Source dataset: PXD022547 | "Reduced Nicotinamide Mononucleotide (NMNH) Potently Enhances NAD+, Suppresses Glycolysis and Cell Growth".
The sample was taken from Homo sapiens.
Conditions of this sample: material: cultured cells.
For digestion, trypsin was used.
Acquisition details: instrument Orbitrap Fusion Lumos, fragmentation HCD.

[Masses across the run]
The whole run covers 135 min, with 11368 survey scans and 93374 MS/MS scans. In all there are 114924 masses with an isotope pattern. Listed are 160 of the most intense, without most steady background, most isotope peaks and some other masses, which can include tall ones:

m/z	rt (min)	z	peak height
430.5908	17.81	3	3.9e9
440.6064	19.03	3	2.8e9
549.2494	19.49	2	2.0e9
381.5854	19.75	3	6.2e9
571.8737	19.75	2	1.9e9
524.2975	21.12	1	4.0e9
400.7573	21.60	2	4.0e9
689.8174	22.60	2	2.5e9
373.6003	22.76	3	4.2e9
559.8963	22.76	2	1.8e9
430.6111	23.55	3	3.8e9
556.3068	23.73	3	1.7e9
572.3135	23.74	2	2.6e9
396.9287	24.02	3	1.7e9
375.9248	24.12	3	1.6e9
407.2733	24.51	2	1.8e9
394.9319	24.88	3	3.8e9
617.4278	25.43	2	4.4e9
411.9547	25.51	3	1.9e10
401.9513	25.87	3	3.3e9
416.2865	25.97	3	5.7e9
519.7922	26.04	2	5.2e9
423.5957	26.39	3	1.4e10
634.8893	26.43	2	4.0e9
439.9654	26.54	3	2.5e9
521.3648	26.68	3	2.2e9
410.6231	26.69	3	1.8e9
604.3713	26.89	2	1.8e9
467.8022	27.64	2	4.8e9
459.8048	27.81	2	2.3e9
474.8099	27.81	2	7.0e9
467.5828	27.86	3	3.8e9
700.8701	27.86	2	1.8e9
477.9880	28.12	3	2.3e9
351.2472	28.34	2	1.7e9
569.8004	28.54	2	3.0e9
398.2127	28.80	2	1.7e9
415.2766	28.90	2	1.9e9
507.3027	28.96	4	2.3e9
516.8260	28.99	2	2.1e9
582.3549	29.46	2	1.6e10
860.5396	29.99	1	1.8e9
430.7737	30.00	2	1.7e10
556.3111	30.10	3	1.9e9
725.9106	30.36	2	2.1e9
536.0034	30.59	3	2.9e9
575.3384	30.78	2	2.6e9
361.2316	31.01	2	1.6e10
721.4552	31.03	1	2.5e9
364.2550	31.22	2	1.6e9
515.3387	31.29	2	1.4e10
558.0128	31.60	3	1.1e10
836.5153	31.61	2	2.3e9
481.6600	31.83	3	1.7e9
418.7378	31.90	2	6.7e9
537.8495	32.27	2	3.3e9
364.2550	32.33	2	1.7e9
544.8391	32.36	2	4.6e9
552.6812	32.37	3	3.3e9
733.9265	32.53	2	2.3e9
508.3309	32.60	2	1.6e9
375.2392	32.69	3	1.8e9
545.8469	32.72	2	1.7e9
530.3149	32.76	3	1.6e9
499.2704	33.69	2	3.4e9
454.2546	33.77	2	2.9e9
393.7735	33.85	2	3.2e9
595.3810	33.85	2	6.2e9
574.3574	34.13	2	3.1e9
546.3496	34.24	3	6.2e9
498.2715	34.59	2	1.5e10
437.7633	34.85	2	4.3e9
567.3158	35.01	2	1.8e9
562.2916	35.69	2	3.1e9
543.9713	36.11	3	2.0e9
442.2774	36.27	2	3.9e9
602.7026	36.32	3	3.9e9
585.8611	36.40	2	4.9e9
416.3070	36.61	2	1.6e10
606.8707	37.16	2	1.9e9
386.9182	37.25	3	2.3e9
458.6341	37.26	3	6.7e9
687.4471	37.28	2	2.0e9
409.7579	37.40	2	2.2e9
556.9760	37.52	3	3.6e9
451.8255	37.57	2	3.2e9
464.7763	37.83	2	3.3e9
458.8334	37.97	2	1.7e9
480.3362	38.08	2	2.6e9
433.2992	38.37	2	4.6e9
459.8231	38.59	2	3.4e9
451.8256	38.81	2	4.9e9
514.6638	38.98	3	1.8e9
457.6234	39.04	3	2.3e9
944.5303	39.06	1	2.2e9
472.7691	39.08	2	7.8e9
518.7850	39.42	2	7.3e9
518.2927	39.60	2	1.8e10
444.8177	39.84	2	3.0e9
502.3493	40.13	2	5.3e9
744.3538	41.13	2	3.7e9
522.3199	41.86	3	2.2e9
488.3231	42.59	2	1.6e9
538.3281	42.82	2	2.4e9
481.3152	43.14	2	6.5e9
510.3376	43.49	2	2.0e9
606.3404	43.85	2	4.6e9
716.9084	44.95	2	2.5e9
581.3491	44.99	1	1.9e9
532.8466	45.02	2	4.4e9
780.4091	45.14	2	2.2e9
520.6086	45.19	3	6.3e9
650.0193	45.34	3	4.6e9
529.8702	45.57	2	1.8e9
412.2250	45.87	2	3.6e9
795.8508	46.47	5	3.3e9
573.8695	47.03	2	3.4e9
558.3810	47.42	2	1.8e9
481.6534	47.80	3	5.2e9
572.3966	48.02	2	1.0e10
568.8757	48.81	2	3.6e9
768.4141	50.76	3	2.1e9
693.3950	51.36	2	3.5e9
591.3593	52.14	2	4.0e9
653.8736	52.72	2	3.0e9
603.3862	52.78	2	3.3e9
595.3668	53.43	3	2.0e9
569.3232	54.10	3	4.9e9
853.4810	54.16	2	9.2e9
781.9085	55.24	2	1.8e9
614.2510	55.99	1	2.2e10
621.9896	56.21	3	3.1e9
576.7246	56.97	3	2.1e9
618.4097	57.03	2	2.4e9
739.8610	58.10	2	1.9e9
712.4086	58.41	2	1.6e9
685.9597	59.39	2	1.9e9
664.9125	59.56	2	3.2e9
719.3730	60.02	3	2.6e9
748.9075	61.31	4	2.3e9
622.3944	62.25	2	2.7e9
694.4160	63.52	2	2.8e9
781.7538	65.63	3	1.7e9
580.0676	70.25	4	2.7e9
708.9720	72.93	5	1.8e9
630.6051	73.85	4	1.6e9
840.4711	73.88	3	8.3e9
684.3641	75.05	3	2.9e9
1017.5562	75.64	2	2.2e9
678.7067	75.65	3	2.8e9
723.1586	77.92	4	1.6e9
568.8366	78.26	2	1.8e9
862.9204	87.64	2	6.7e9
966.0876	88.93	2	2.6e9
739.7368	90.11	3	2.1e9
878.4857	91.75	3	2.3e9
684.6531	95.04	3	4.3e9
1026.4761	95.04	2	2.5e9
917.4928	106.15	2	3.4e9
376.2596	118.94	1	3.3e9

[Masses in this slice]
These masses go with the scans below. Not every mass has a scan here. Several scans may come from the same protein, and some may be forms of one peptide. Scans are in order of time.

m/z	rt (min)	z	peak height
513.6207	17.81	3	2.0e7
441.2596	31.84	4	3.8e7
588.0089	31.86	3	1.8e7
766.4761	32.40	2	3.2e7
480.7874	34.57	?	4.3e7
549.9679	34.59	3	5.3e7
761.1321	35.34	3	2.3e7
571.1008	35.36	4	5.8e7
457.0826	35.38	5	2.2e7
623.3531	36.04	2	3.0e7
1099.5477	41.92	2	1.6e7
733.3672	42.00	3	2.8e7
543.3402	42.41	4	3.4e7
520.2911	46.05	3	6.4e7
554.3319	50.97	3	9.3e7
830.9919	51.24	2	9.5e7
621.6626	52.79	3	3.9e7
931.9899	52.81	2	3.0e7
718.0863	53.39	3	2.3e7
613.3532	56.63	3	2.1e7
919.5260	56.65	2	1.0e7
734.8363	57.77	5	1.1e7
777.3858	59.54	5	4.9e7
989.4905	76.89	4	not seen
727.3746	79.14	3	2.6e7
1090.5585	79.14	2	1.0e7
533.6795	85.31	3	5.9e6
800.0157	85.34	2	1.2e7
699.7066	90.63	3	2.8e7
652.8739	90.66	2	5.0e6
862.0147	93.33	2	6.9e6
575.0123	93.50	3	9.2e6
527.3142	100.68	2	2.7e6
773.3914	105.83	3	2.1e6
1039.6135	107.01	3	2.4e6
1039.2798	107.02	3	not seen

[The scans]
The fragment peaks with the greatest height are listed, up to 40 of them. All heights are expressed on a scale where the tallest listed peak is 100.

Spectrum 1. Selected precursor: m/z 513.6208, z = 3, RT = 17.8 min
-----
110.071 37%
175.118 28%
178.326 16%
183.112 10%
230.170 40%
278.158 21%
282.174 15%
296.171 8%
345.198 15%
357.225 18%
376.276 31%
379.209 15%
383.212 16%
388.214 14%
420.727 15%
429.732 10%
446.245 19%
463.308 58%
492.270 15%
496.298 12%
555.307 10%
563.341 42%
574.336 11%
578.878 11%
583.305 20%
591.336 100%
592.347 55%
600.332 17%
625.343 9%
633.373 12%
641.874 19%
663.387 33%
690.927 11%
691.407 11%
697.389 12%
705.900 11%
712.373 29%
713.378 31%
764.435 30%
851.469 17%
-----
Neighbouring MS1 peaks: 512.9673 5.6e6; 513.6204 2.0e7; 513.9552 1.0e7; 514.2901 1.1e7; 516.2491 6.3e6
Top candidate: ISRPHPSTAESK[TMT6plex]
Chance of being right: 0.99
From: La-related protein 4 (LARP4, Q71RC2)
Ion assignments: immonium H = 110.071, b2-H2O = 183.112, intact tag = 230.170, b5²⁺ = 296.171, b3 = 357.225, y1 = 376.276, b7-H2O²⁺ = 379.209, b7²⁺ = 388.214, b8-H2O²⁺ = 429.732, y2 = 463.308, a5 = 563.341, y3-H2O = 574.336, y9-NH3²⁺ = 583.305, b5 = 591.336, y3 = 592.347, y4 = 663.387, y5 = 764.435, y6 = 851.469

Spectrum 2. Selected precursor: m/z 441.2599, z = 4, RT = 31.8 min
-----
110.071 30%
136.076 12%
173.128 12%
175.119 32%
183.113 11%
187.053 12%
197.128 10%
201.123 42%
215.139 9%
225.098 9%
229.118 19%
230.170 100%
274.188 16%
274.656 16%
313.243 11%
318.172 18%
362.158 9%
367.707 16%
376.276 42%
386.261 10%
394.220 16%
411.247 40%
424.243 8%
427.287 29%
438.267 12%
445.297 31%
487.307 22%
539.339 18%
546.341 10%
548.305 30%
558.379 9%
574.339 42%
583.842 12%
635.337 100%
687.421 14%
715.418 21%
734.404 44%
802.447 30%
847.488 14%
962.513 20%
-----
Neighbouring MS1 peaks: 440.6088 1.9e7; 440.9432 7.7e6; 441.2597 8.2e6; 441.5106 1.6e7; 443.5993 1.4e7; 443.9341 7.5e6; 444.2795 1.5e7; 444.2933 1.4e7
Top candidate: LSK[TMT6plex]ELDLVSHHVR
Chance of being right: 0.99
From: Nucleobindin-2 (NUCB2, P80303)
Ion assignments: immonium H = 110.071, a2 = 173.128, y1 = 175.119, b2-H2O = 183.113, b2 = 201.123, int(SH) = 225.098, int(LD) = 229.118, intact tag = 230.170, y2 = 274.188, y4²⁺ = 274.656, y5²⁺ = 318.172, int(SHH) = 362.158, y6²⁺ = 367.707, y3-NH3 = 394.220, y3 = 411.247, y7²⁺ = 424.243, int(SK[TMT6plex]-H2O) = 427.287, int(SK[TMT6plex]) = 445.297, int(K[TMT6plex]E) = 487.307, y4 = 548.305, b3 = 558.379, int(SK[TMT6plex]E) = 574.339, y5 = 635.337, b4 = 687.421, int(K[TMT6plex]ELD) = 715.418, y6 = 734.404, y7 = 847.488, y8 = 962.513

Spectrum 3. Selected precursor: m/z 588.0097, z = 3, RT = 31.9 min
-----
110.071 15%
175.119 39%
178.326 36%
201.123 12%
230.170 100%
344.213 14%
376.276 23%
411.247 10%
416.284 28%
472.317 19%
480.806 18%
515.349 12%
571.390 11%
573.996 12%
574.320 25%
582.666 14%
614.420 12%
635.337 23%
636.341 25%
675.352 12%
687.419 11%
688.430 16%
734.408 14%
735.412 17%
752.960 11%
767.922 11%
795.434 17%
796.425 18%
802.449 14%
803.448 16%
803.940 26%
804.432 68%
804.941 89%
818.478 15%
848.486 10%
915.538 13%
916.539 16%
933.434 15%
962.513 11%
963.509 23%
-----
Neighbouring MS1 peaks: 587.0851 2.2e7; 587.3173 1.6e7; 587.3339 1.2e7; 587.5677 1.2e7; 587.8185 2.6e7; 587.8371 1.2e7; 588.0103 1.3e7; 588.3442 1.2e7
Same neutral mass as scan 2, in a different charge state and at about the same time. Recurring here: scan 2's b2, b4, y1, y3, y5, y6 and y8.
Top candidate: LSK[TMT6plex]ELDLVSHHVR
Chance of being right: 0.99
From: Nucleobindin-2 (NUCB2, P80303)
Ion assignments: immonium H = 110.071, y1 = 175.119, b2 = 201.123, intact tag = 230.170, b4²⁺ = 344.213, y3 = 411.247, y5 = 635.337, b4 = 687.419, y6 = 734.408, b6 = 915.538, y8 = 962.513

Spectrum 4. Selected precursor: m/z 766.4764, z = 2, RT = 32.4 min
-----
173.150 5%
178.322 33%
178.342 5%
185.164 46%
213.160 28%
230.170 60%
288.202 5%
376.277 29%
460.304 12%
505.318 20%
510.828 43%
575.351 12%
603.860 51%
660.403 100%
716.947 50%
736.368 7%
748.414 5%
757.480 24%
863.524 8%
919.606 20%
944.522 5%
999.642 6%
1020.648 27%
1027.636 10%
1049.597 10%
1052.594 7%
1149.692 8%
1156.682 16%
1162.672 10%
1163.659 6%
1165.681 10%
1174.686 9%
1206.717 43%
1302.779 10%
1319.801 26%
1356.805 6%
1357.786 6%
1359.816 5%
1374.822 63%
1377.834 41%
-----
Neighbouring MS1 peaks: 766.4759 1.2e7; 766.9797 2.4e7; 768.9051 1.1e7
Top candidate: VLLGETGK[TMT6plex]EK[TMT6plex]
Chance of being right: 0.99
From: Small ribosomal subunit protein uS17 (RPS11, P62280)
Ion assignments: a2 = 185.164, b2 = 213.160, intact tag = 230.170, y1 = 376.277, y2 = 505.318, y5²⁺ = 510.828, y6²⁺ = 575.351, y7²⁺ = 603.860, y8²⁺ = 660.403, y9²⁺ = 716.947, parent-H2O²⁺ = 757.480, y4 = 919.606, a8 = 999.642, y5 = 1020.648, b8 = 1027.636, y6 = 1149.692, b9 = 1156.682, y7 = 1206.717, y8-NH3 = 1302.779, y8 = 1319.801

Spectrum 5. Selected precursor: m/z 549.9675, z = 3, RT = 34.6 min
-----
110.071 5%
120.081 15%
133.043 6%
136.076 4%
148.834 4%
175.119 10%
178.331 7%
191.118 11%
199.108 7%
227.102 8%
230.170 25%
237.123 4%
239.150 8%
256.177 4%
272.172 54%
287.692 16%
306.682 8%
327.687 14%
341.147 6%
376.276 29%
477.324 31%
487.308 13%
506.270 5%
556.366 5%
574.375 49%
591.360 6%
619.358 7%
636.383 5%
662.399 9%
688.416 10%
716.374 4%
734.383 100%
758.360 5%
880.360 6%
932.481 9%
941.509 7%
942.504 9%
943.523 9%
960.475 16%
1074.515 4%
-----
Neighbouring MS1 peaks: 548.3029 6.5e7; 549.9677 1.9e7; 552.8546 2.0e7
Top candidate: VRYSLDPENPTK[TMT6plex]
Chance of being right: 0.99
From: Large ribosomal subunit protein uL22 (RPL17, P18621)
Ion assignments: b2-NH3²⁺ = 120.081, immonium Y = 136.076, int(PT) = 199.108, int(PE) = 227.102, intact tag = 230.170, b2-NH3 = 239.150, b2 = 256.177, y3²⁺ = 287.692, int(PEN) = 341.147, y1 = 376.276, y2 = 477.324, b4 = 506.270, y3-H2O = 556.366, y3 = 574.375, a5 = 591.360, b5 = 619.358, y4 = 688.416, b6-H2O = 716.374, b6 = 734.383, a8 = 932.481, b8 = 960.475, b9 = 1074.515

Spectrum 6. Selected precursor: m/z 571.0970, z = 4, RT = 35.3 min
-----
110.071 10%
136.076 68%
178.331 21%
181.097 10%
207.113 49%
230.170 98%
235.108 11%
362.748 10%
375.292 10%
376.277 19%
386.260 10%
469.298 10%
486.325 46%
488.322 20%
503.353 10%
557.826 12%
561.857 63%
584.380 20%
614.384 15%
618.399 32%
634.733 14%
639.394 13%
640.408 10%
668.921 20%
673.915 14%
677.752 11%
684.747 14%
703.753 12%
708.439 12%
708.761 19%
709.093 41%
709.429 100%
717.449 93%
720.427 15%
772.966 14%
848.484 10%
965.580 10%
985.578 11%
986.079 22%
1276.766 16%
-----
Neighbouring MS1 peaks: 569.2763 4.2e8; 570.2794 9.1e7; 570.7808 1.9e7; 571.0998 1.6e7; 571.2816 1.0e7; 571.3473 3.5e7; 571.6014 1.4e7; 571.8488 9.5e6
Top candidate: AYQK[TMT6plex]QPTIFQNK[TMT6plex]K[TMT6plex]
Chance of being right: 0.99
From: Small ribosomal subunit protein uS17 (RPS11, P62280)
Ion assignments: immonium Y = 136.076, a2 = 207.113, intact tag = 230.170, b2 = 235.108, y1 = 376.277, int(QK[TMT6plex]) = 486.325, y4²⁺ = 488.322, y5²⁺ = 561.857, int(QK[TMT6plex]Q) = 614.384, y6²⁺ = 618.399, y10³⁺ = 640.408, y7²⁺ = 668.921, y8-H2O²⁺ = 708.439, y8²⁺ = 717.449, b4 = 720.427, y9-NH3²⁺ = 772.966, b5 = 848.484

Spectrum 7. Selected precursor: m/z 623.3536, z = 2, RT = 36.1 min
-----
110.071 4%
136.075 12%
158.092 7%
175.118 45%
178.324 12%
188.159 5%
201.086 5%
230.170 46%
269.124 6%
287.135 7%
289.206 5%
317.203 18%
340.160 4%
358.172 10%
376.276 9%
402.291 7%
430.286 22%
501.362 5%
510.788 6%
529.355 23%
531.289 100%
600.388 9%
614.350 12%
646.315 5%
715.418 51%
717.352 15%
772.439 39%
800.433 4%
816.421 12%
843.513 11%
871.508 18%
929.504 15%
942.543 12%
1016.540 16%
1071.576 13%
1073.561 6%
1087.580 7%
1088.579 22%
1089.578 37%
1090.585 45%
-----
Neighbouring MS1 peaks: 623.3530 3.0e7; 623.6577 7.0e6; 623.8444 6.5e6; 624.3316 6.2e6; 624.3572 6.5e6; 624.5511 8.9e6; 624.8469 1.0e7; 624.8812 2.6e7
Top candidate: [TMT6plex]-SLVADGVAER
Chance of being right: 0.99
From: InaD-like protein (PATJ, Q8NI35)
Ion assignments: y1-NH3 = 158.092, y1 = 175.118, int(AE) = 201.086, intact tag = 230.170, y2-NH3 = 287.135, a1 = 289.206, b1 = 317.203, y3-NH3 = 358.172, a2 = 402.291, b2 = 430.286, a3 = 501.362, b3 = 529.355, y5 = 531.289, b4 = 600.388, parent-H2O²⁺ = 614.350, y6 = 646.315, b5 = 715.418, y7 = 717.352, b6 = 772.439, y8 = 816.421, a7 = 843.513, b7 = 871.508, y9 = 929.504, b8 = 942.543

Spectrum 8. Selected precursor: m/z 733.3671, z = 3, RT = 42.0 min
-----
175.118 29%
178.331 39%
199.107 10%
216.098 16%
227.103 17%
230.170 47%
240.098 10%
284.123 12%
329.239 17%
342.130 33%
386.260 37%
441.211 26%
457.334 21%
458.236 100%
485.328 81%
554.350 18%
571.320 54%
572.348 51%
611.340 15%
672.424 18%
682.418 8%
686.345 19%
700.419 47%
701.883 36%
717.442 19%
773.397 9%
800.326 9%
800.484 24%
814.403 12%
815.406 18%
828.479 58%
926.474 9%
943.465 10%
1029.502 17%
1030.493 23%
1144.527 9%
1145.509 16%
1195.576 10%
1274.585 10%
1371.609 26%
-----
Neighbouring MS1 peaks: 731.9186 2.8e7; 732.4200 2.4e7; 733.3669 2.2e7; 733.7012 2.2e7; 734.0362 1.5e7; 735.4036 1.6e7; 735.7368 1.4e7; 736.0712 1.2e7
Top candidate: [TMT6plex]-VGVSQQPEDSQQDLPGER
Chance of being right: 0.99
From: Plexin-B2 (PLXNB2, O15031)
Ion assignments: y1 = 175.118, int(PE-CO) = 199.107, int(SQ) = 216.098, int(PE) = 227.103, intact tag = 230.170, int(PGE) = 284.123, b1 = 329.239, int(PED) = 342.130, b2 = 386.260, y4-NH3 = 441.211, a3 = 457.334, y4 = 458.236, b3 = 485.328, b4-H2O = 554.350, y5 = 571.320, a5 = 672.424, y6 = 686.345, b5 = 700.419, a6 = 800.484, y7 = 814.403, b6 = 828.479, y9 = 1029.502, y10 = 1144.527

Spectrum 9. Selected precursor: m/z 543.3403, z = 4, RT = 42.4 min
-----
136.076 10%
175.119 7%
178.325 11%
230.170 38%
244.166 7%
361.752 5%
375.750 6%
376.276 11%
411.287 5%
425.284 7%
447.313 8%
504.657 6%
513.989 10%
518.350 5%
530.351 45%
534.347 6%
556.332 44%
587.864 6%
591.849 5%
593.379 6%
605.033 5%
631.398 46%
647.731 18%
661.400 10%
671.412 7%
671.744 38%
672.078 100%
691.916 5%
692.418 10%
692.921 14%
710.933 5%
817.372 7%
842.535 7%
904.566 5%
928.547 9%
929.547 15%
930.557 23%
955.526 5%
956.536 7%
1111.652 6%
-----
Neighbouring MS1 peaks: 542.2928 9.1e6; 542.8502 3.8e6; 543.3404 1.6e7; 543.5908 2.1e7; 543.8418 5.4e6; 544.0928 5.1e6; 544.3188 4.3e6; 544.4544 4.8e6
Top candidate: [TMT6plex]-YK[TMT6plex]VFDAK[TMT6plex]PSAK[TMT6plex]
Chance of being right: 0.99
From: Heterogeneous nuclear ribonucleoprotein L-like (HNRNPLL, Q8WVV9)
Ion assignments: immonium Y = 136.076, intact tag = 230.170, b2²⁺ = 375.750, y1 = 376.276, b3²⁺ = 425.284, y2 = 447.313, b7³⁺ = 513.989, y6²⁺ = 530.351, y3 = 534.347, b5²⁺ = 556.332, y7²⁺ = 587.864, b6²⁺ = 591.849, y10³⁺ = 593.379, y4 = 631.398, y8²⁺ = 661.400, y9²⁺ = 710.933, b5 = 1111.652

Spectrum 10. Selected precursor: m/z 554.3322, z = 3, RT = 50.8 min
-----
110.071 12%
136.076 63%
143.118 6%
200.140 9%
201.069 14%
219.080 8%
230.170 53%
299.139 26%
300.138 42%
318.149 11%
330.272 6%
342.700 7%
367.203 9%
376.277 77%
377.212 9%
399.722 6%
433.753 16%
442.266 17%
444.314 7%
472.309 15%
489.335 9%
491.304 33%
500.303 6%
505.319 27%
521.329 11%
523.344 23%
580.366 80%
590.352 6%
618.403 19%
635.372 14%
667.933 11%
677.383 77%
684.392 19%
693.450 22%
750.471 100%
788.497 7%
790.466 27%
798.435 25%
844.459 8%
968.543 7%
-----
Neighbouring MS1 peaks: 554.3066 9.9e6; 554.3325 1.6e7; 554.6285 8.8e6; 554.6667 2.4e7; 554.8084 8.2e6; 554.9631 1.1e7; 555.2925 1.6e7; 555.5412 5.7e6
Top candidate: YYK[TMT6plex]NIGLGFK[TMT6plex]
Chance of being right: 0.99
From: Small ribosomal subunit protein uS17 (RPS11, P62280)
Ion assignments: immonium Y = 136.076, intact tag = 230.170, a2 = 299.139, b3²⁺ = 342.700, y1 = 376.277, b4²⁺ = 399.722, int(K[TMT6plex]N-CO) = 444.314, int(K[TMT6plex]N) = 472.309, int(YK[TMT6plex]) = 521.329, y2 = 523.344, y3 = 580.366, int(YK[TMT6plex]N) = 635.372, y8²⁺ = 667.933, b3 = 684.392, y4 = 693.450, y5 = 750.471, b4 = 798.435, b6 = 968.543

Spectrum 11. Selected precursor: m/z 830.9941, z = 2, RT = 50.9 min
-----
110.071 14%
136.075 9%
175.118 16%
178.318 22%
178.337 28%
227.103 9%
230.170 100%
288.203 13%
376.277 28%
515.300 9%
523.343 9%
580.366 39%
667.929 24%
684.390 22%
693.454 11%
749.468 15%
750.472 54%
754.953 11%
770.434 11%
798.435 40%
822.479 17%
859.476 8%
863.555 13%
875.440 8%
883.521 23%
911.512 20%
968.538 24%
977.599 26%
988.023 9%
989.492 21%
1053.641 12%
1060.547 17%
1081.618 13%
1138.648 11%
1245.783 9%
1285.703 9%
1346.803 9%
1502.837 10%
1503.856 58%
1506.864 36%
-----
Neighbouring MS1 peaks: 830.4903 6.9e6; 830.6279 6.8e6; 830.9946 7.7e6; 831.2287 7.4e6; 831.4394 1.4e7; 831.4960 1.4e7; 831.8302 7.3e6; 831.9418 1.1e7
The same neutral mass as scan 10, in a different charge state and at about the same time. Recurring here: scan 10's b4, b6, y1, y2, y3, y4, y5 and y8²⁺.
Top candidate: YYK[TMT6plex]NIGLGFK[TMT6plex]
Chance of being right: 0.99
From: Small ribosomal subunit protein uS17 (RPS11, P62280)
Ion assignments: immonium Y = 136.075, intact tag = 230.170, y1 = 376.277, y2 = 523.343, y3 = 580.366, y8²⁺ = 667.929, b3 = 684.390, y4 = 693.454, y9²⁺ = 749.468, y5 = 750.472, b4 = 798.435, parent-NH3²⁺ = 822.479, y6 = 863.555, a5 = 883.521, b5 = 911.512, b6 = 968.538, y7 = 977.599, b7 = 1081.618, b8 = 1138.648, b9 = 1285.703

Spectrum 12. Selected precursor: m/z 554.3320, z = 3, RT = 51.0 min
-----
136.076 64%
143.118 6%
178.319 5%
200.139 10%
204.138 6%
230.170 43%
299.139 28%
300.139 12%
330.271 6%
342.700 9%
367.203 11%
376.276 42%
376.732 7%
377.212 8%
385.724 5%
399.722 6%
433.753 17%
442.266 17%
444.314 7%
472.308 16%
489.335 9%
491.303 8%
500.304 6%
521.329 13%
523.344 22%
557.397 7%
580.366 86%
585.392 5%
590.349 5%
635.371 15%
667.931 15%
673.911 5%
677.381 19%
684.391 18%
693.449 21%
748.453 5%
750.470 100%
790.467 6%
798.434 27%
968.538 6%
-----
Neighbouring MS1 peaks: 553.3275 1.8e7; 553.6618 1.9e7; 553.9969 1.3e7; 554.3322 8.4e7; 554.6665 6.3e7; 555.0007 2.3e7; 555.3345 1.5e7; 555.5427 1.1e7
Same neutral mass as scan 11, in a different charge state and at about the same time. Shared peaks include scan 11's b4, b6, y1, y2, y3, y4, y5 and y8²⁺.
Top candidate: YYK[TMT6plex]NIGLGFK[TMT6plex]
Chance of being right: 0.99
From: Small ribosomal subunit protein uS17 (RPS11, P62280)
Ion assignments: immonium Y = 136.076, intact tag = 230.170, a2 = 299.139, b3²⁺ = 342.700, y1 = 376.276, b4²⁺ = 399.722, int(K[TMT6plex]N-CO) = 444.314, int(K[TMT6plex]N) = 472.308, int(YK[TMT6plex]) = 521.329, y2 = 523.344, y3 = 580.366, int(K[TMT6plex]NI) = 585.392, int(YK[TMT6plex]N) = 635.371, y8²⁺ = 667.931, b3 = 684.391, y4 = 693.449, int(YK[TMT6plex]NI) = 748.453, y5 = 750.470, b4 = 798.434, b6 = 968.538

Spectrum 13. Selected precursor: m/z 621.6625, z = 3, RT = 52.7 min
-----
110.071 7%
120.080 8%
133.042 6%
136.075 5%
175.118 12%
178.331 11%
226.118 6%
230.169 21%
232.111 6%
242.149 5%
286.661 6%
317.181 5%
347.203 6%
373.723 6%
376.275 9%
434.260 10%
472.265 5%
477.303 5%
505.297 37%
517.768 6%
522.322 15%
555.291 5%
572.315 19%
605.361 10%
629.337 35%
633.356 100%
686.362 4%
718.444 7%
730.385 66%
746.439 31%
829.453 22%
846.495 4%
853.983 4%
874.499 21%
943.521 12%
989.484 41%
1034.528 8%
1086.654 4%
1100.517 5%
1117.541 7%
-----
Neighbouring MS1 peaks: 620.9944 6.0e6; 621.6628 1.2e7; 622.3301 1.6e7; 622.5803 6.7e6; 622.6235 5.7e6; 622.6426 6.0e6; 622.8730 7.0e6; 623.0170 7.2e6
Top candidate: [TMT6plex]-FGAQLQC[Carbamidomethyl]VTGPQATR
Chance of being right: 0.99
From: Plexin-B2 (PLXNB2, O15031)
Ion assignments: immonium F = 120.080, immonium C(cam) = 133.042, y1 = 175.118, int(PQ) = 226.118, intact tag = 230.169, int(QL) = 242.149, y5²⁺ = 286.661, y3 = 347.203, b2 = 434.260, a3 = 477.303, b3 = 505.297, y5-NH3 = 555.291, y5 = 572.315, a4 = 605.361, y6 = 629.337, b4 = 633.356, a5 = 718.444, y7 = 730.385, b5 = 746.439, y8 = 829.453, b6 = 874.499, y9 = 989.484, b7 = 1034.528, y10-NH3 = 1100.517, y10 = 1117.541

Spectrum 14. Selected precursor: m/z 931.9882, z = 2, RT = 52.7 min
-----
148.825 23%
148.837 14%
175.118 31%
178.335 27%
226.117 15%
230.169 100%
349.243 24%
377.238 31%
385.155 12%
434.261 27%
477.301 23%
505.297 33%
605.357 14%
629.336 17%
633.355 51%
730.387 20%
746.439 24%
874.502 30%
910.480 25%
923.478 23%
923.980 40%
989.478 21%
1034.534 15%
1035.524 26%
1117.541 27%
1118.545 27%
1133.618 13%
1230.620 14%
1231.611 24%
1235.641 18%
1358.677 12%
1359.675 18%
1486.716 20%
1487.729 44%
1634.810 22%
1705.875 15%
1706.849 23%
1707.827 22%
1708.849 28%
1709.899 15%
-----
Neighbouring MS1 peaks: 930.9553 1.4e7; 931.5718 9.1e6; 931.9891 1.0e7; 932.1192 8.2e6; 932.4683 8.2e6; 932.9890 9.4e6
Same neutral mass as scan 13, in a different charge state and at about the same time. Shared peaks include that scan's b5, b6, b7, y1, y6, y7, y9 and y10.
Top candidate: [TMT6plex]-FGAQLQC[Carbamidomethyl]VTGPQATR
Chance of being right: 0.99
From: Plexin-B2 (PLXNB2, O15031)
Ion assignments: y1 = 175.118, int(PQ) = 226.117, intact tag = 230.169, a1 = 349.243, b1 = 377.238, b2 = 434.261, a3 = 477.301, b3 = 505.297, a4 = 605.357, y6 = 629.336, b4 = 633.355, y7 = 730.387, b5 = 746.439, b6 = 874.502, parent-NH3²⁺ = 923.478, parent-NH3²⁺ M+1 = 923.980, y9 = 989.478, b7 = 1034.534, y10 = 1117.541, y10 M+1 = 1118.545, y11 = 1230.620, y12 = 1358.677, y12 M+1 = 1359.675, y14 = 1486.716

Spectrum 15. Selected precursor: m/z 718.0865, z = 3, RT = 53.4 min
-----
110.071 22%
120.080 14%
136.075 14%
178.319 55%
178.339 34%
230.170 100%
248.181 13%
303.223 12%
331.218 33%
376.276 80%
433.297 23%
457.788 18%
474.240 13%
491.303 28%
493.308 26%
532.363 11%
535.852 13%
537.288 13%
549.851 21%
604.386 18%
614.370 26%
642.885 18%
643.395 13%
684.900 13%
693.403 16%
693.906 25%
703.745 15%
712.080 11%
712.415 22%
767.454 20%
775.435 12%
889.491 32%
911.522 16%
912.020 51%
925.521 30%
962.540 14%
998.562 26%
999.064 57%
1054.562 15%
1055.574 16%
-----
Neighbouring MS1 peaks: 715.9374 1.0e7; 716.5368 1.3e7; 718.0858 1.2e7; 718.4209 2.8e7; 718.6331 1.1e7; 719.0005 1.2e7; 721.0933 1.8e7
Top candidate: [TMT6plex]-TPK[TMT6plex]EAIEGTYIDK[TMT6plex]
Chance of being right: 0.99
From: Small ribosomal subunit protein uS17 (RPS11, P62280)
Ion assignments: immonium Y = 136.075, intact tag = 230.170, a1 = 303.223, b1 = 331.218, y1 = 376.276, b4²⁺ = 457.788, y2 = 491.303, b5²⁺ = 493.308, b6²⁺ = 549.851, y3 = 604.386, b7²⁺ = 614.370, b8²⁺ = 642.885, b9-NH3²⁺ = 684.900, b9²⁺ = 693.403, b9²⁺ M+1 = 693.906, parent-H2O³⁺ = 712.080, parent-NH3³⁺ = 712.415, y4 = 767.454, y12²⁺ = 911.522, y6 = 925.521, y7 = 1054.562, y7 M+1 = 1055.574

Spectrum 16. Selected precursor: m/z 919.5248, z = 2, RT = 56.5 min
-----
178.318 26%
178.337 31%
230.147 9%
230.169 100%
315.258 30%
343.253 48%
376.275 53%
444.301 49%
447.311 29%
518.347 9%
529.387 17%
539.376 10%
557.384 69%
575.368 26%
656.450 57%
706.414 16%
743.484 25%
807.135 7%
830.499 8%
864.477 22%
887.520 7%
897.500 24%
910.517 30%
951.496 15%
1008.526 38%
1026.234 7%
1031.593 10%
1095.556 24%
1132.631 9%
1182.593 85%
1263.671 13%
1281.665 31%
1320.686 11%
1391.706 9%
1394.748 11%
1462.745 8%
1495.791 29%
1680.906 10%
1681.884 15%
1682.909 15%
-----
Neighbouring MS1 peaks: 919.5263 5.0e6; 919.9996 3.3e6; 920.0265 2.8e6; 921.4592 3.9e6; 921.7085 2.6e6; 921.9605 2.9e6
Top candidate: [TMT6plex]-ITLVSSGSGTMGAAK[TMT6plex]
Chance of being right: 0.99
From: Flotillin-1 (FLOT1, O75955)
Ion assignments: intact tag = 230.169, a1 = 315.258, b1 = 343.253, y1 = 376.275, b2 = 444.301, y2 = 447.311, y3 = 518.347, a3 = 529.387, b3-H2O = 539.376, b3 = 557.384, y4 = 575.368, b4 = 656.450, y5 = 706.414, b5 = 743.484, y7 = 864.477, b7 = 887.520, parent-H2O²⁺ = 910.517, y8 = 951.496, y9 = 1008.526, b9 = 1031.593, y10 = 1095.556, b10 = 1132.631, y11 = 1182.593, b11 = 1263.671, y12 = 1281.665, b12 = 1320.686, y13 = 1394.748, y14 = 1495.791

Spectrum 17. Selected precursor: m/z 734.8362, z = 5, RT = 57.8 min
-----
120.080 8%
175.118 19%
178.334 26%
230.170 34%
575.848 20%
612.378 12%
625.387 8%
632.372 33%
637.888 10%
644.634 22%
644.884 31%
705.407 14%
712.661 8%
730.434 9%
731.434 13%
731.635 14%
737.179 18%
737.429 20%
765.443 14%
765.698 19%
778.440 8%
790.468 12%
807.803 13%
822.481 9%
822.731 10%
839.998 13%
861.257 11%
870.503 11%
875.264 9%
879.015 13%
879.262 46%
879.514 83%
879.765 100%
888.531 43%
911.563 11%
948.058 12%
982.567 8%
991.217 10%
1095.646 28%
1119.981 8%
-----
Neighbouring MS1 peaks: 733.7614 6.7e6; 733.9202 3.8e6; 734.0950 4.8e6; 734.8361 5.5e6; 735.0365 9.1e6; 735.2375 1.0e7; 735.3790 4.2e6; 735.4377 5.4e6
Top candidate: [TMT6plex]-K[TMT6plex]LSYAEVC[Carbamidomethyl]QK[TMT6plex]PPK[TMT6plex]EPSSVLVQPLR
Chance of being right: 0.90
From: La-related protein 4 (LARP4, Q71RC2)
Ion assignments: y1 = 175.118, intact tag = 230.170, b6²⁺ = 575.848, y5 = 612.378, b7²⁺ = 625.387, b10³⁺ = 632.372, b8²⁺ = 705.407, parent-NH3⁵⁺ = 731.434, parent-NH3⁵⁺ M+1 = 731.635, y17³⁺ = 807.803, y13²⁺ = 839.998, y14-H2O²⁺ = 879.514, y14²⁺ = 888.531, y8 = 911.563, b10²⁺ = 948.058, b18³⁺ = 982.567, y10 = 1095.646

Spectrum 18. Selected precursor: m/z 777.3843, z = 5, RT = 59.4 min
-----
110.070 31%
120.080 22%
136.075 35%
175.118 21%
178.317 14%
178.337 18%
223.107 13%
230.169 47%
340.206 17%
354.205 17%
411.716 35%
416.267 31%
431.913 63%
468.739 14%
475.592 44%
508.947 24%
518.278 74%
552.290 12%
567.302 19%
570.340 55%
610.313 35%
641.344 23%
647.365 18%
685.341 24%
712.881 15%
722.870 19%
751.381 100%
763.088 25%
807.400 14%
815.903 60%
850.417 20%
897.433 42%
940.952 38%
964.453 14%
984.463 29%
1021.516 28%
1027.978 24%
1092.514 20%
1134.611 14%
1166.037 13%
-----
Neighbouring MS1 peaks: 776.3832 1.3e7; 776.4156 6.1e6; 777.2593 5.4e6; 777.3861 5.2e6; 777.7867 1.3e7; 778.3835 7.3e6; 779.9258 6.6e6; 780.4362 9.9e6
Top candidate: [TMT6plex]-SVPGHDNK[TMT6plex]MQFESSSYEGYFLAC[Carbamidomethyl]EK[TMT6plex]ER
Chance of being right: 0.99
From: Interleukin-18 (IL18, Q14116)
Ion assignments: immonium H = 110.070, immonium F = 120.080, immonium Y = 136.075, y1 = 175.118, intact tag = 230.169, b5²⁺ = 354.205, b6²⁺ = 411.716, b2 = 416.267, b8³⁺ = 431.913, b7²⁺ = 468.739, b9³⁺ = 475.592, b10³⁺ = 518.278, b11³⁺ = 567.302, b4 = 570.340, b12³⁺ = 610.313, y8²⁺ = 641.344, b8²⁺ = 647.365, b9²⁺ = 712.881, y9²⁺ = 722.870, y10²⁺ = 751.381, y11-NH3²⁺ = 807.400, y11²⁺ = 815.903, y12²⁺ = 897.433, y13²⁺ = 940.952, y14²⁺ = 984.463, y6 = 1021.516, y15²⁺ = 1027.978, y16²⁺ = 1092.514, y7 = 1134.611, y17²⁺ = 1166.037

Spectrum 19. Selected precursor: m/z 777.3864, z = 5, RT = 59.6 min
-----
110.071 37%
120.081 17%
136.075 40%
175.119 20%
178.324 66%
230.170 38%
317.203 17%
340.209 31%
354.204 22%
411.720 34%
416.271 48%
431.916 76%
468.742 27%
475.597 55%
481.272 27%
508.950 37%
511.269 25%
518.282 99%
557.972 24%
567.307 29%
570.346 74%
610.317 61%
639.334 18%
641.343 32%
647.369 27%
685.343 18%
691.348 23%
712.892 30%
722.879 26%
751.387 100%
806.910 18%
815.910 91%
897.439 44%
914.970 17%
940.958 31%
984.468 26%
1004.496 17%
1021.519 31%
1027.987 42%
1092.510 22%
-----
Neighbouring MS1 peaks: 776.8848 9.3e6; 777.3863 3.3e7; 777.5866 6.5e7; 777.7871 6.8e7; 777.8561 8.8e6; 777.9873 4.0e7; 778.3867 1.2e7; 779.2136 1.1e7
Same precursor as scan 18 and at about the same time. Shared peaks include scan 18's y9²⁺, y10²⁺, y11²⁺, y12²⁺, y13²⁺, y14²⁺, y15²⁺ and y16²⁺.
Top candidate: [TMT6plex]-SVPGHDNK[TMT6plex]MQFESSSYEGYFLAC[Carbamidomethyl]EK[TMT6plex]ER
Chance of being right: 0.99
From: Interleukin-18 (IL18, Q14116)
Ion assignments: immonium H = 110.071, immonium F = 120.081, immonium Y = 136.075, y1 = 175.119, intact tag = 230.170, b1 = 317.203, b5²⁺ = 354.204, b6²⁺ = 411.720, b2 = 416.271, b8³⁺ = 431.916, b7²⁺ = 468.742, b9³⁺ = 475.597, y6²⁺ = 511.269, b10³⁺ = 518.282, b11³⁺ = 567.307, b4 = 570.346, b12³⁺ = 610.317, b13³⁺ = 639.334, y8²⁺ = 641.343, b8²⁺ = 647.369, b9²⁺ = 712.892, y9²⁺ = 722.879, y10²⁺ = 751.387, y11-H2O²⁺ = 806.910, y11²⁺ = 815.910, y12²⁺ = 897.439, b12²⁺ = 914.970, y13²⁺ = 940.958, y14²⁺ = 984.468, y6-NH3 = 1004.496, y6 = 1021.519, y15²⁺ = 1027.987, y16²⁺ = 1092.510

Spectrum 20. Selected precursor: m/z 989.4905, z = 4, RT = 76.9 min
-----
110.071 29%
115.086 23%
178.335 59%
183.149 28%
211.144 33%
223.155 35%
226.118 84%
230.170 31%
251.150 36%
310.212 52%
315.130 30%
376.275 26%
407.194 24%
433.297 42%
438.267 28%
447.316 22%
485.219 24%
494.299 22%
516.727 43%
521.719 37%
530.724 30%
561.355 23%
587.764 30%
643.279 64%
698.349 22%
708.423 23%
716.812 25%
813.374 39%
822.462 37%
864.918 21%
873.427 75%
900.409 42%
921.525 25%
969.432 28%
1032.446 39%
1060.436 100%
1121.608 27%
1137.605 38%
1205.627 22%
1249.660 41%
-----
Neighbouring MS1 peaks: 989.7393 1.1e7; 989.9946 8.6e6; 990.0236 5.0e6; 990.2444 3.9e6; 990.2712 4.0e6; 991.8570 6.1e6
Top candidate: [TMT6plex]-AHMEDSC[Carbamidomethyl]PQFLGPSPLVIPMNHETDVNFQGK[TMT6plex] picked at isotope +1
Chance of being right: 0.99
From: Plexin-B2 (PLXNB2, O15031)
Ion assignments: immonium H = 110.071, int(PL-CO) = 183.149, int(PL) = 211.144, int(PQ) = 226.118, intact tag = 230.170, int(PLV) = 310.212, y1 = 376.275, b5²⁺ = 407.194, y2 = 433.297, b2 = 438.267, int(PSPLV) = 494.299, b7-H2O²⁺ = 521.719, b7²⁺ = 530.724, y3 = 561.355, b9²⁺ = 643.279, b4 = 698.349, y4 = 708.423, b10²⁺ = 716.812, b5 = 813.374, y5 = 822.462, y13-NH3²⁺ = 864.918, y13²⁺ = 873.427, b6 = 900.409, y6 = 921.525, a7 = 1032.446, b7 = 1060.436, y8 = 1137.605

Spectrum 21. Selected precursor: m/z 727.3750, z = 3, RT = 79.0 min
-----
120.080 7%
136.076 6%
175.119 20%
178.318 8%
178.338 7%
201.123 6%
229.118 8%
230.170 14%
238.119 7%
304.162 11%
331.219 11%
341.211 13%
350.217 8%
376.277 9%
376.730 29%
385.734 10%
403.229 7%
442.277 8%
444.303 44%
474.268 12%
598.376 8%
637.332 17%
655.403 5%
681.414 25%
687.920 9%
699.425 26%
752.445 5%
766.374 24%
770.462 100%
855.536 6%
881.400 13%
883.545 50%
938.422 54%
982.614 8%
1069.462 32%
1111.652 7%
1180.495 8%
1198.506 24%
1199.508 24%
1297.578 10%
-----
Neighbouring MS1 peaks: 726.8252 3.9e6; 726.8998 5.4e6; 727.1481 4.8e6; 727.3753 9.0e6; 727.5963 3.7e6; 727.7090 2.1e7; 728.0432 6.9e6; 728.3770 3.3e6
Top candidate: [TMT6plex]-TIPGTALVEMGDEYAVER
Chance of being right: 0.99
From: Heterogeneous nuclear ribonucleoprotein L-like (HNRNPLL, Q8WVV9)
Ion assignments: immonium Y = 136.076, y1 = 175.119, int(VE-CO) = 201.123, int(VE) = 229.118, intact tag = 230.170, y2 = 304.162, b1 = 331.219, y3 = 403.229, b2 = 444.303, y4 = 474.268, b4 = 598.376, y5 = 637.332, b5-H2O = 681.414, b5 = 699.425, b6-H2O = 752.445, y6 = 766.374, b6 = 770.462, y7 = 881.400, b7 = 883.545, y8 = 938.422, b8 = 982.614, y9 = 1069.462, b9 = 1111.652, y10-H2O = 1180.495, y10 = 1198.506, y10 M+1 = 1199.508, y11 = 1297.578

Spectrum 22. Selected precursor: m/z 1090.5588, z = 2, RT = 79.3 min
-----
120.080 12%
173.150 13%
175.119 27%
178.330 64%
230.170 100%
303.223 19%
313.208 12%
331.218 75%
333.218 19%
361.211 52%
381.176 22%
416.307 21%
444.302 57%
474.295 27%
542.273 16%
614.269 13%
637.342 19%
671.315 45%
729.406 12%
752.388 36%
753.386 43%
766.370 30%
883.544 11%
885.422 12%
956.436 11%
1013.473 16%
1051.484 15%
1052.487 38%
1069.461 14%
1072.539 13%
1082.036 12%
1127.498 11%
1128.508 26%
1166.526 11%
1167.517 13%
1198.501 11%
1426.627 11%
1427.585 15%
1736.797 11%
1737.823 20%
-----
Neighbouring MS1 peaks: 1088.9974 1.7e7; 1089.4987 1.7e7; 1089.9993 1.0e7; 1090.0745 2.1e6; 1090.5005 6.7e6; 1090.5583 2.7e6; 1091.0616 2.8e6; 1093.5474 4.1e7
Same neutral mass as scan 21, at another charge and at about the same time. The peaks in common include that scan's b1, b2, b7, y1, y6, y9 and y10.
Top candidate: [TMT6plex]-TIPGTALVEMGDEYAVER
Chance of being right: 0.90
From: Heterogeneous nuclear ribonucleoprotein L-like (HNRNPLL, Q8WVV9)
Ion assignments: y1 = 175.119, intact tag = 230.170, a1 = 303.223, b1 = 331.218, a2 = 416.307, b2 = 444.302, y6 = 766.370, b7 = 883.544, y9 = 1069.461, parent-NH3²⁺ = 1082.036, y10 = 1198.501, y16 = 1736.797
Further peaks fit a co-eluting peptide: [TMT6plex]-MLYDMENPPADEYFGR (2+), giving b2 = 474.295, y4 = 542.273, y5 = 671.315, b4 = 752.388, y9 = 1051.484

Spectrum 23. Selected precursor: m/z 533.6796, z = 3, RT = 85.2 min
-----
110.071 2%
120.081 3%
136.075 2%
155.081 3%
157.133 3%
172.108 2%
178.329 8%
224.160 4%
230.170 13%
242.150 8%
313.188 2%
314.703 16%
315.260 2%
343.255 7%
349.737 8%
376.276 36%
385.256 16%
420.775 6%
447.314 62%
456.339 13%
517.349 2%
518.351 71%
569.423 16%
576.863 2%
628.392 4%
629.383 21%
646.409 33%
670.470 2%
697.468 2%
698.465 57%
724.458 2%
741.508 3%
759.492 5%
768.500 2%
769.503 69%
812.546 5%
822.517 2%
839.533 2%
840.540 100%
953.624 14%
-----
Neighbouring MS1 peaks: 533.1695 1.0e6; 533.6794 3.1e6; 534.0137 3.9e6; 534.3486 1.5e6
Top candidate: [TMT6plex]-IILEAALQAAK[TMT6plex]
Chance of being right: 0.99
From: Golgin subfamily A member 3 (GOLGA3, Q08378)
Ion assignments: y2²⁺ = 224.160, intact tag = 230.170, int(LQ) = 242.150, int(ALQ) = 313.188, a1 = 315.260, b1 = 343.255, y1 = 376.276, y2 = 447.314, b2 = 456.339, y3 = 518.351, b3 = 569.423, y4-NH3 = 629.383, y4 = 646.409, a4 = 670.470, b4 = 698.465, a5 = 741.508, y5 = 759.492, b5 = 769.503, a6 = 812.546, b6 = 840.540, b7 = 953.624

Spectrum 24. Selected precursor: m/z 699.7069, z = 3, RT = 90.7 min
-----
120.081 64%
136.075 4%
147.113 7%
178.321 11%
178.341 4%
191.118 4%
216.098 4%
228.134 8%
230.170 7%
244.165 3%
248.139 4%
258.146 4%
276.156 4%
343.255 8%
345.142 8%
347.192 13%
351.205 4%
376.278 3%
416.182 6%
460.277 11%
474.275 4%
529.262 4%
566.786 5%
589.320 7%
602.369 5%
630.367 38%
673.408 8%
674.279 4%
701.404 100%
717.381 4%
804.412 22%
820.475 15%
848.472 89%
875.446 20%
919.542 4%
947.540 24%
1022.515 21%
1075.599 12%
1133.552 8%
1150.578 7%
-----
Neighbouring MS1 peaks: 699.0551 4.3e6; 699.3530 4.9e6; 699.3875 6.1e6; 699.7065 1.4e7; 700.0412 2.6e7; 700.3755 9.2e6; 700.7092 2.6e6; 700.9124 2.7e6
Top candidate: no confident match

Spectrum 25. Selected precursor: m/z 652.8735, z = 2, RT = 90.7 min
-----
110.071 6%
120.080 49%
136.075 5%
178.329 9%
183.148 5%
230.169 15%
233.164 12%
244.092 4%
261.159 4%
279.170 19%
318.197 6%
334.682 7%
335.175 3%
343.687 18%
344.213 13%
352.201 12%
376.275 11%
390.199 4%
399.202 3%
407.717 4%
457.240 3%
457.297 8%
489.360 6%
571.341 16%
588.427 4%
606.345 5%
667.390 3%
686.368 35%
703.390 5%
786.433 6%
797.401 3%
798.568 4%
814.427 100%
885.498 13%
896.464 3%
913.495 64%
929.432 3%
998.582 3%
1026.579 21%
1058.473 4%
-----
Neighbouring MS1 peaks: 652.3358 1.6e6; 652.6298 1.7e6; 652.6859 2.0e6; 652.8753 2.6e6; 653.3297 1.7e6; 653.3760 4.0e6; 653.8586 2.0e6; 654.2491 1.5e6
Top candidate: [TMT6plex]-NLNDQVLFI
Chance of being right: 0.99
From: Interleukin-18 (IL18, Q14116)
Ion assignments: immonium F = 120.080, intact tag = 230.169, int(DQ) = 244.092, y2-H2O = 261.159, y2 = 279.170, b1 = 344.213, b2 = 457.297, b3 = 571.341, b4 = 686.368, a5 = 786.433, b5-NH3 = 797.401, b5 = 814.427, a6 = 885.498, b6-NH3 = 896.464, b6 = 913.495, a7 = 998.582, b7 = 1026.579

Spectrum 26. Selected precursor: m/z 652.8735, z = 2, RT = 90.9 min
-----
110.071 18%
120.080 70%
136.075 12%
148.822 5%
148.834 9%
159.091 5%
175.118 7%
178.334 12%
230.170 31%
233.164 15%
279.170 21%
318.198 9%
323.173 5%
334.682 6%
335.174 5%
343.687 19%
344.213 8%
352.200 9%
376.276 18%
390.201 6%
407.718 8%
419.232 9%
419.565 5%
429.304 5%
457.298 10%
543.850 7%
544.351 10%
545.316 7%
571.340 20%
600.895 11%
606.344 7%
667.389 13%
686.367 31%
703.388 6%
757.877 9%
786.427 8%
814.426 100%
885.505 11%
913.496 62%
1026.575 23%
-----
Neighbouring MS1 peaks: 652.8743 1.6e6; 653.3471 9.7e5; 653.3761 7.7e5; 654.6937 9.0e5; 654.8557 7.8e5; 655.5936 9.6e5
Same precursor as scan 25 and at about the same time. Recurring here: that scan's b1, b2, b3, b4, b5, b6, b7 and y2.
Top candidate: [TMT6plex]-NLNDQVLFI
Chance of being right: 0.99
From: Interleukin-18 (IL18, Q14116)
Ion assignments: immonium F = 120.080, intact tag = 230.170, y2 = 279.170, b1 = 344.213, a2 = 429.304, b2 = 457.298, b3 = 571.340, b4 = 686.367, a5 = 786.427, b5 = 814.426, a6 = 885.505, b6 = 913.496, b7 = 1026.575

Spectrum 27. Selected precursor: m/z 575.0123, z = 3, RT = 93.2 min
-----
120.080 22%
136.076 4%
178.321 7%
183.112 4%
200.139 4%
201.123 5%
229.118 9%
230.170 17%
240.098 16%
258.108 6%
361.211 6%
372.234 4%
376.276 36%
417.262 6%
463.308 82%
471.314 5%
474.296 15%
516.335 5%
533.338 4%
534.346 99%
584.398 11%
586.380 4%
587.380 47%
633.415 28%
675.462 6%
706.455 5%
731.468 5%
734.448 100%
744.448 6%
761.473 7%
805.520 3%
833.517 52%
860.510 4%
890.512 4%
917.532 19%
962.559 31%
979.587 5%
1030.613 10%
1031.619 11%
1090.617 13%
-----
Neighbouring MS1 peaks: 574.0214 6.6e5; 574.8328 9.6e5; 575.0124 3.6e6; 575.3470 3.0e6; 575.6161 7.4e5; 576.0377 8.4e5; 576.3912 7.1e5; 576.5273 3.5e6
Top candidate: [TMT6plex]-MLLFVEQVASK[TMT6plex]
Chance of being right: 0.99
From: La-related protein 4 (LARP4, Q71RC2)
Ion assignments: immonium F = 120.080, int(VE-CO) = 201.123, int(VE) = 229.118, intact tag = 230.170, int(EQ-H2O) = 240.098, int(EQ) = 258.108, b1 = 361.211, y5-H2O²⁺ = 372.234, y1 = 376.276, y2 = 463.308, b2 = 474.296, y3-H2O = 516.335, y3 = 534.346, b3 = 587.380, y4 = 633.415, a4 = 706.455, b4 = 734.448, y5-NH3 = 744.448, y5 = 761.473, a5 = 805.520, b5 = 833.517, y6 = 890.512, b6 = 962.559, b7 = 1090.617

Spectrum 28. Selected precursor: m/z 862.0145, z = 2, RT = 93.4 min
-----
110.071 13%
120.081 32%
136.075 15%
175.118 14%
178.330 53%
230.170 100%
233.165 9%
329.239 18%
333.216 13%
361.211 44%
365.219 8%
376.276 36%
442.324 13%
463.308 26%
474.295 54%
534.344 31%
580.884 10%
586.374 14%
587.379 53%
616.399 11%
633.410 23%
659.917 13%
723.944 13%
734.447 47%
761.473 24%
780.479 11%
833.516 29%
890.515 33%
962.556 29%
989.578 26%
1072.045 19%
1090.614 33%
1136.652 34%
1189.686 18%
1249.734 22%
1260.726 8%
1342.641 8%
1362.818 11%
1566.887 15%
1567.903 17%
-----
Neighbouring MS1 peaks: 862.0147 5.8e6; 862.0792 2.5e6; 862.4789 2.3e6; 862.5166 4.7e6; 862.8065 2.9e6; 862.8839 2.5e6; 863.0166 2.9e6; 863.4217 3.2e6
The same neutral mass as scan 27, in a different charge state and at about the same time. Recurring here: scan 27's b6, b7, y1, y2, y3, y4, y5 and y6.
Top candidate: [TMT6plex]-MLLFVEQVASK[TMT6plex]
Chance of being right: 0.99
From: La-related protein 4 (LARP4, Q71RC2)
Ion assignments: immonium F = 120.081, intact tag = 230.170, a1 = 333.216, b1 = 361.211, y1 = 376.276, y2 = 463.308, b2 = 474.295, y3 = 534.344, b3 = 587.379, y4 = 633.410, b4 = 734.447, y5 = 761.473, b5 = 833.516, y6 = 890.515, b6 = 962.556, y7 = 989.578, b7 = 1090.614, y8 = 1136.652, b8 = 1189.686, y9 = 1249.734, b9 = 1260.726, y10 = 1362.818

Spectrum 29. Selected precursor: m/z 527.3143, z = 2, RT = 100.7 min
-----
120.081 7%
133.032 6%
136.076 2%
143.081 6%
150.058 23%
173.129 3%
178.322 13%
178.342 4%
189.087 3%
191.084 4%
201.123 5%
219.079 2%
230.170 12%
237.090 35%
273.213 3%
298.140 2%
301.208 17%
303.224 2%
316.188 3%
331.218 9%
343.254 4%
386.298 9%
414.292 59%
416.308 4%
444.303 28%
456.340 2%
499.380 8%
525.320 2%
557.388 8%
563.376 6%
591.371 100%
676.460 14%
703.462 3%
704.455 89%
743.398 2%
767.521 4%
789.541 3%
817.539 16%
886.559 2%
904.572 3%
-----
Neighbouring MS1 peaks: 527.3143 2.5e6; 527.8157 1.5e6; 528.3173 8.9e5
Top candidate: [TMT6plex]-TIFIISM
Chance of being right: 0.99
From: Interleukin-18 (IL18, Q14116)
Ion assignments: immonium F = 120.081, y1 = 150.058, int(IS-CO) = 173.129, int(IS) = 201.123, y2-H2O = 219.079, intact tag = 230.170, y2 = 237.090, a1 = 303.224, b1 = 331.218, a2 = 416.308, b2 = 444.303, a3 = 563.376, b3 = 591.371, a4 = 676.460, b4 = 704.455, a5 = 789.541, b5 = 817.539, b6-H2O = 886.559, b6 = 904.572

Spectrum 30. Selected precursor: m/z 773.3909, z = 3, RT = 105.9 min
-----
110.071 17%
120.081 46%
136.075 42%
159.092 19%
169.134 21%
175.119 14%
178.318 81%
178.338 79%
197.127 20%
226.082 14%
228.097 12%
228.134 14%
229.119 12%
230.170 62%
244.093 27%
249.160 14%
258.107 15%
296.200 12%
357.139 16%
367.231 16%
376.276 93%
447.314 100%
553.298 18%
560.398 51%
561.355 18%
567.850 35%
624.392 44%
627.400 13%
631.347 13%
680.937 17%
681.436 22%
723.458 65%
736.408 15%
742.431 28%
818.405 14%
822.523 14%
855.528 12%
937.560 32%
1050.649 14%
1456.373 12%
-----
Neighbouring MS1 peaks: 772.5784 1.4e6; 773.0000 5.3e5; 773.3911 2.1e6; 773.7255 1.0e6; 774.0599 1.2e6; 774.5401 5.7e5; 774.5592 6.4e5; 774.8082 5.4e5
Top candidate: [Acetyl]-ANEEDDPVVQEIDVYLAK[TMT6plex]
Chance of being right: 0.99
From: DNA-directed RNA polymerase III subunit RPC5 (POLR3E, Q9NVU0)
Ion assignments: immonium Y = 136.075, b2 = 228.097, intact tag = 230.170, int(PVV) = 296.200, b3 = 357.139, y1 = 376.276, y2 = 447.314, int(PVVQE) = 553.298, y3 = 560.398, y4 = 723.458, y5 = 822.523, y6 = 937.560, y7 = 1050.649

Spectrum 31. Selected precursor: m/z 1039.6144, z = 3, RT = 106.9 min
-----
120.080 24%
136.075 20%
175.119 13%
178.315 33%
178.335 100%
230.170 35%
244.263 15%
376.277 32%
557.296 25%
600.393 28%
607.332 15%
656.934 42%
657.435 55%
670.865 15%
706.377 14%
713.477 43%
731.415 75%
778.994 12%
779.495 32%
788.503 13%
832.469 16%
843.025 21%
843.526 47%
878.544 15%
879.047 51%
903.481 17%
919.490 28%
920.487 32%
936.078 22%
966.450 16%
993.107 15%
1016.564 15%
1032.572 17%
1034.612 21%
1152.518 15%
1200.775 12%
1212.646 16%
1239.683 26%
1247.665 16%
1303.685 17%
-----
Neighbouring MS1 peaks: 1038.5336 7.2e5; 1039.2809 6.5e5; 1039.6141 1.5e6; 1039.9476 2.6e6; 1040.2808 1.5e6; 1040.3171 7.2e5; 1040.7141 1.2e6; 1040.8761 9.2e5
Top candidate: [TMT6plex]-TLGK[TMT6plex]EVLLLMQALNTLSTPEEK[TMT6plex] picked at isotope +1
Chance of being right: 0.99
From: Gamma-taxilin (TXLNG, Q9NUQ3)
Ion assignments: intact tag = 230.170, y1 = 376.277, b7²⁺ = 600.393, b8²⁺ = 656.934, b8²⁺ M+1 = 657.435, b9²⁺ = 713.477, y4 = 731.415, b10²⁺ = 778.994, b10²⁺ M+1 = 779.495, y5 = 832.469, b11²⁺ = 843.025, b11²⁺ M+1 = 843.526, b12²⁺ = 878.544, b12²⁺ M+1 = 879.047, y6 = 919.490, y6 M+1 = 920.487, y7 = 1032.572, y9 = 1247.665

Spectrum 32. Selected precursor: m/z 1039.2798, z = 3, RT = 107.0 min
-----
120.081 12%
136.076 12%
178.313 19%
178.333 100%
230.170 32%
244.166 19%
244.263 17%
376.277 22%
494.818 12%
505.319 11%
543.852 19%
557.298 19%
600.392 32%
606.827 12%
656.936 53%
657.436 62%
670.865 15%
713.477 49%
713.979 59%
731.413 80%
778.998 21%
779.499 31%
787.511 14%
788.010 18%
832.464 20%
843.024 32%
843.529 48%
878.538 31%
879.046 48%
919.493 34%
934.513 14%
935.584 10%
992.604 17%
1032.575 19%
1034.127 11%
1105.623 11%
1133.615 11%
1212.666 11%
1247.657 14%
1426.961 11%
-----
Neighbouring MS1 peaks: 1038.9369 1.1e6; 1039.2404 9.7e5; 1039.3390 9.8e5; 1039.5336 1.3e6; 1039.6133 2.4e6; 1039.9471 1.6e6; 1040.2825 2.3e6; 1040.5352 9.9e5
Top candidate: [TMT6plex]-TLGK[TMT6plex]EVLLLMQALNTLSTPEEK[TMT6plex]
Chance of being right: 0.99
From: Gamma-taxilin (TXLNG, Q9NUQ3)
Ion assignments: intact tag = 230.170, y1 = 376.277, y2 = 505.319, b6²⁺ = 543.852, b7²⁺ = 600.392, b8²⁺ = 656.936, b8²⁺ M+1 = 657.436, b9²⁺ = 713.477, b9²⁺ M+1 = 713.979, y4 = 731.413, b10²⁺ = 778.998, b10²⁺ M+1 = 779.499, y5 = 832.464, b11²⁺ = 843.024, b11²⁺ M+1 = 843.529, b12²⁺ = 878.538, b12²⁺ M+1 = 879.046, y6 = 919.493, y7 = 1032.575, b15-NH3²⁺ = 1034.127, y8 = 1133.615, y9 = 1247.657

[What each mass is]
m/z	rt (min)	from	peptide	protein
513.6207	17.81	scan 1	ISRPHPSTAESK[TMT6plex]	LARP4
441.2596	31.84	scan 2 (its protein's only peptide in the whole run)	LSK[TMT6plex]ELDLVSHHVR	NUCB2 (rests on one peptide)
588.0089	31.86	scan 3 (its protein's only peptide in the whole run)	LSK[TMT6plex]ELDLVSHHVR	NUCB2 (rests on one peptide)
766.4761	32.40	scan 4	VLLGETGK[TMT6plex]EK[TMT6plex]	RPS11
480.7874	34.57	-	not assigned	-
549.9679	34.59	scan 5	VRYSLDPENPTK[TMT6plex]	RPL17
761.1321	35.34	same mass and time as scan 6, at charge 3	AYQK[TMT6plex]QPTIFQNK[TMT6plex]K[TMT6plex]	RPS11
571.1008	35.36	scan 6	AYQK[TMT6plex]QPTIFQNK[TMT6plex]K[TMT6plex]	RPS11
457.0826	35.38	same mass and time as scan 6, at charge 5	AYQK[TMT6plex]QPTIFQNK[TMT6plex]K[TMT6plex]	RPS11
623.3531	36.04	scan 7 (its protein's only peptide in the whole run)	[TMT6plex]-SLVADGVAER	PATJ (rests on one peptide)
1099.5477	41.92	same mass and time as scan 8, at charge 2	[TMT6plex]-VGVSQQPEDSQQDLPGER	PLXNB2
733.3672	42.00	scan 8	[TMT6plex]-VGVSQQPEDSQQDLPGER	PLXNB2
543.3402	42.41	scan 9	[TMT6plex]-YK[TMT6plex]VFDAK[TMT6plex]PSAK[TMT6plex]	HNRNPLL
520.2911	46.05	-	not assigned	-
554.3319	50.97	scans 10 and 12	YYK[TMT6plex]NIGLGFK[TMT6plex]	RPS11
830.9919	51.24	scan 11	YYK[TMT6plex]NIGLGFK[TMT6plex]	RPS11
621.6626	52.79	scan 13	[TMT6plex]-FGAQLQC[Carbamidomethyl]VTGPQATR	PLXNB2
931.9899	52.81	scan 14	[TMT6plex]-FGAQLQC[Carbamidomethyl]VTGPQATR	PLXNB2
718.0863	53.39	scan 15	[TMT6plex]-TPK[TMT6plex]EAIEGTYIDK[TMT6plex]	RPS11
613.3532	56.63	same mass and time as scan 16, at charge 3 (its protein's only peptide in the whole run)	[TMT6plex]-ITLVSSGSGTMGAAK[TMT6plex]	FLOT1 (rests on one peptide)
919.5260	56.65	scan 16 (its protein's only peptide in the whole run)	[TMT6plex]-ITLVSSGSGTMGAAK[TMT6plex]	FLOT1 (rests on one peptide)
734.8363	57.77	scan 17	[TMT6plex]-K[TMT6plex]LSYAEVC[Carbamidomethyl]QK[TMT6plex]PPK[TMT6plex]EPSSVLVQPLR	LARP4
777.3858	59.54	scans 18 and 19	[TMT6plex]-SVPGHDNK[TMT6plex]MQFESSSYEGYFLAC[Carbamidomethyl]EK[TMT6plex]ER	IL18
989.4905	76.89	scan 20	[TMT6plex]-AHMEDSC[Carbamidomethyl]PQFLGPSPLVIPMNHETDVNFQGK[TMT6plex] picked at isotope +1	PLXNB2
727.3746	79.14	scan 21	[TMT6plex]-TIPGTALVEMGDEYAVER	HNRNPLL
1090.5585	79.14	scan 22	[TMT6plex]-TIPGTALVEMGDEYAVER	HNRNPLL
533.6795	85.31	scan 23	[TMT6plex]-IILEAALQAAK[TMT6plex]	GOLGA3
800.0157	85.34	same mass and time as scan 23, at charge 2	[TMT6plex]-IILEAALQAAK[TMT6plex]	GOLGA3
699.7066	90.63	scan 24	not assigned	-
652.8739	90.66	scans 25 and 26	[TMT6plex]-NLNDQVLFI	IL18
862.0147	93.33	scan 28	[TMT6plex]-MLLFVEQVASK[TMT6plex]	LARP4
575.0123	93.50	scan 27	[TMT6plex]-MLLFVEQVASK[TMT6plex]	LARP4
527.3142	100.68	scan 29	[TMT6plex]-TIFIISM	IL18
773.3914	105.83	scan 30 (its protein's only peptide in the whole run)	[Acetyl]-ANEEDDPVVQEIDVYLAK[TMT6plex]	POLR3E (rests on one peptide)
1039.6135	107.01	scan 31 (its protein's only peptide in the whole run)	[TMT6plex]-TLGK[TMT6plex]EVLLLMQALNTLSTPEEK[TMT6plex] picked at isotope +1	TXLNG (rests on one peptide)
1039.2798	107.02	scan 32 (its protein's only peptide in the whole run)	[TMT6plex]-TLGK[TMT6plex]EVLLLMQALNTLSTPEEK[TMT6plex]	TXLNG (rests on one peptide)

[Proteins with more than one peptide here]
- Scans 1, 17, 27 and 28: 3 peptides of La-related protein 4 (LARP4, Q71RC2). These scans cover residues 1-11, 460-471 and 616-639 of its 724 residues.
- Scans 4, 6, 10, 11, 12 and 15: 4 peptides of Small ribosomal subunit protein uS17 (RPS11, P62280). These scans cover residues 9-21, 23-32 and 36-58 of its 158 residues.
- Scans 8, 13, 14 and 20: 3 peptides of Plexin-B2 (PLXNB2, O15031). These scans cover residues 660-690, 942-956 and 1561-1578 of its 1838 residues.
- Scans 9, 21 and 22: 2 peptides of Heterogeneous nuclear ribonucleoprotein L-like (HNRNPLL, Q8WVV9). These scans cover residues 370-387 and 485-495 of its 542 residues.
- Scans 18, 19, 25, 26 and 29: 3 peptides of Interleukin-18 (IL18, Q14116). These scans cover residues 50-58, 81-87 and 141-167 of its 193 residues.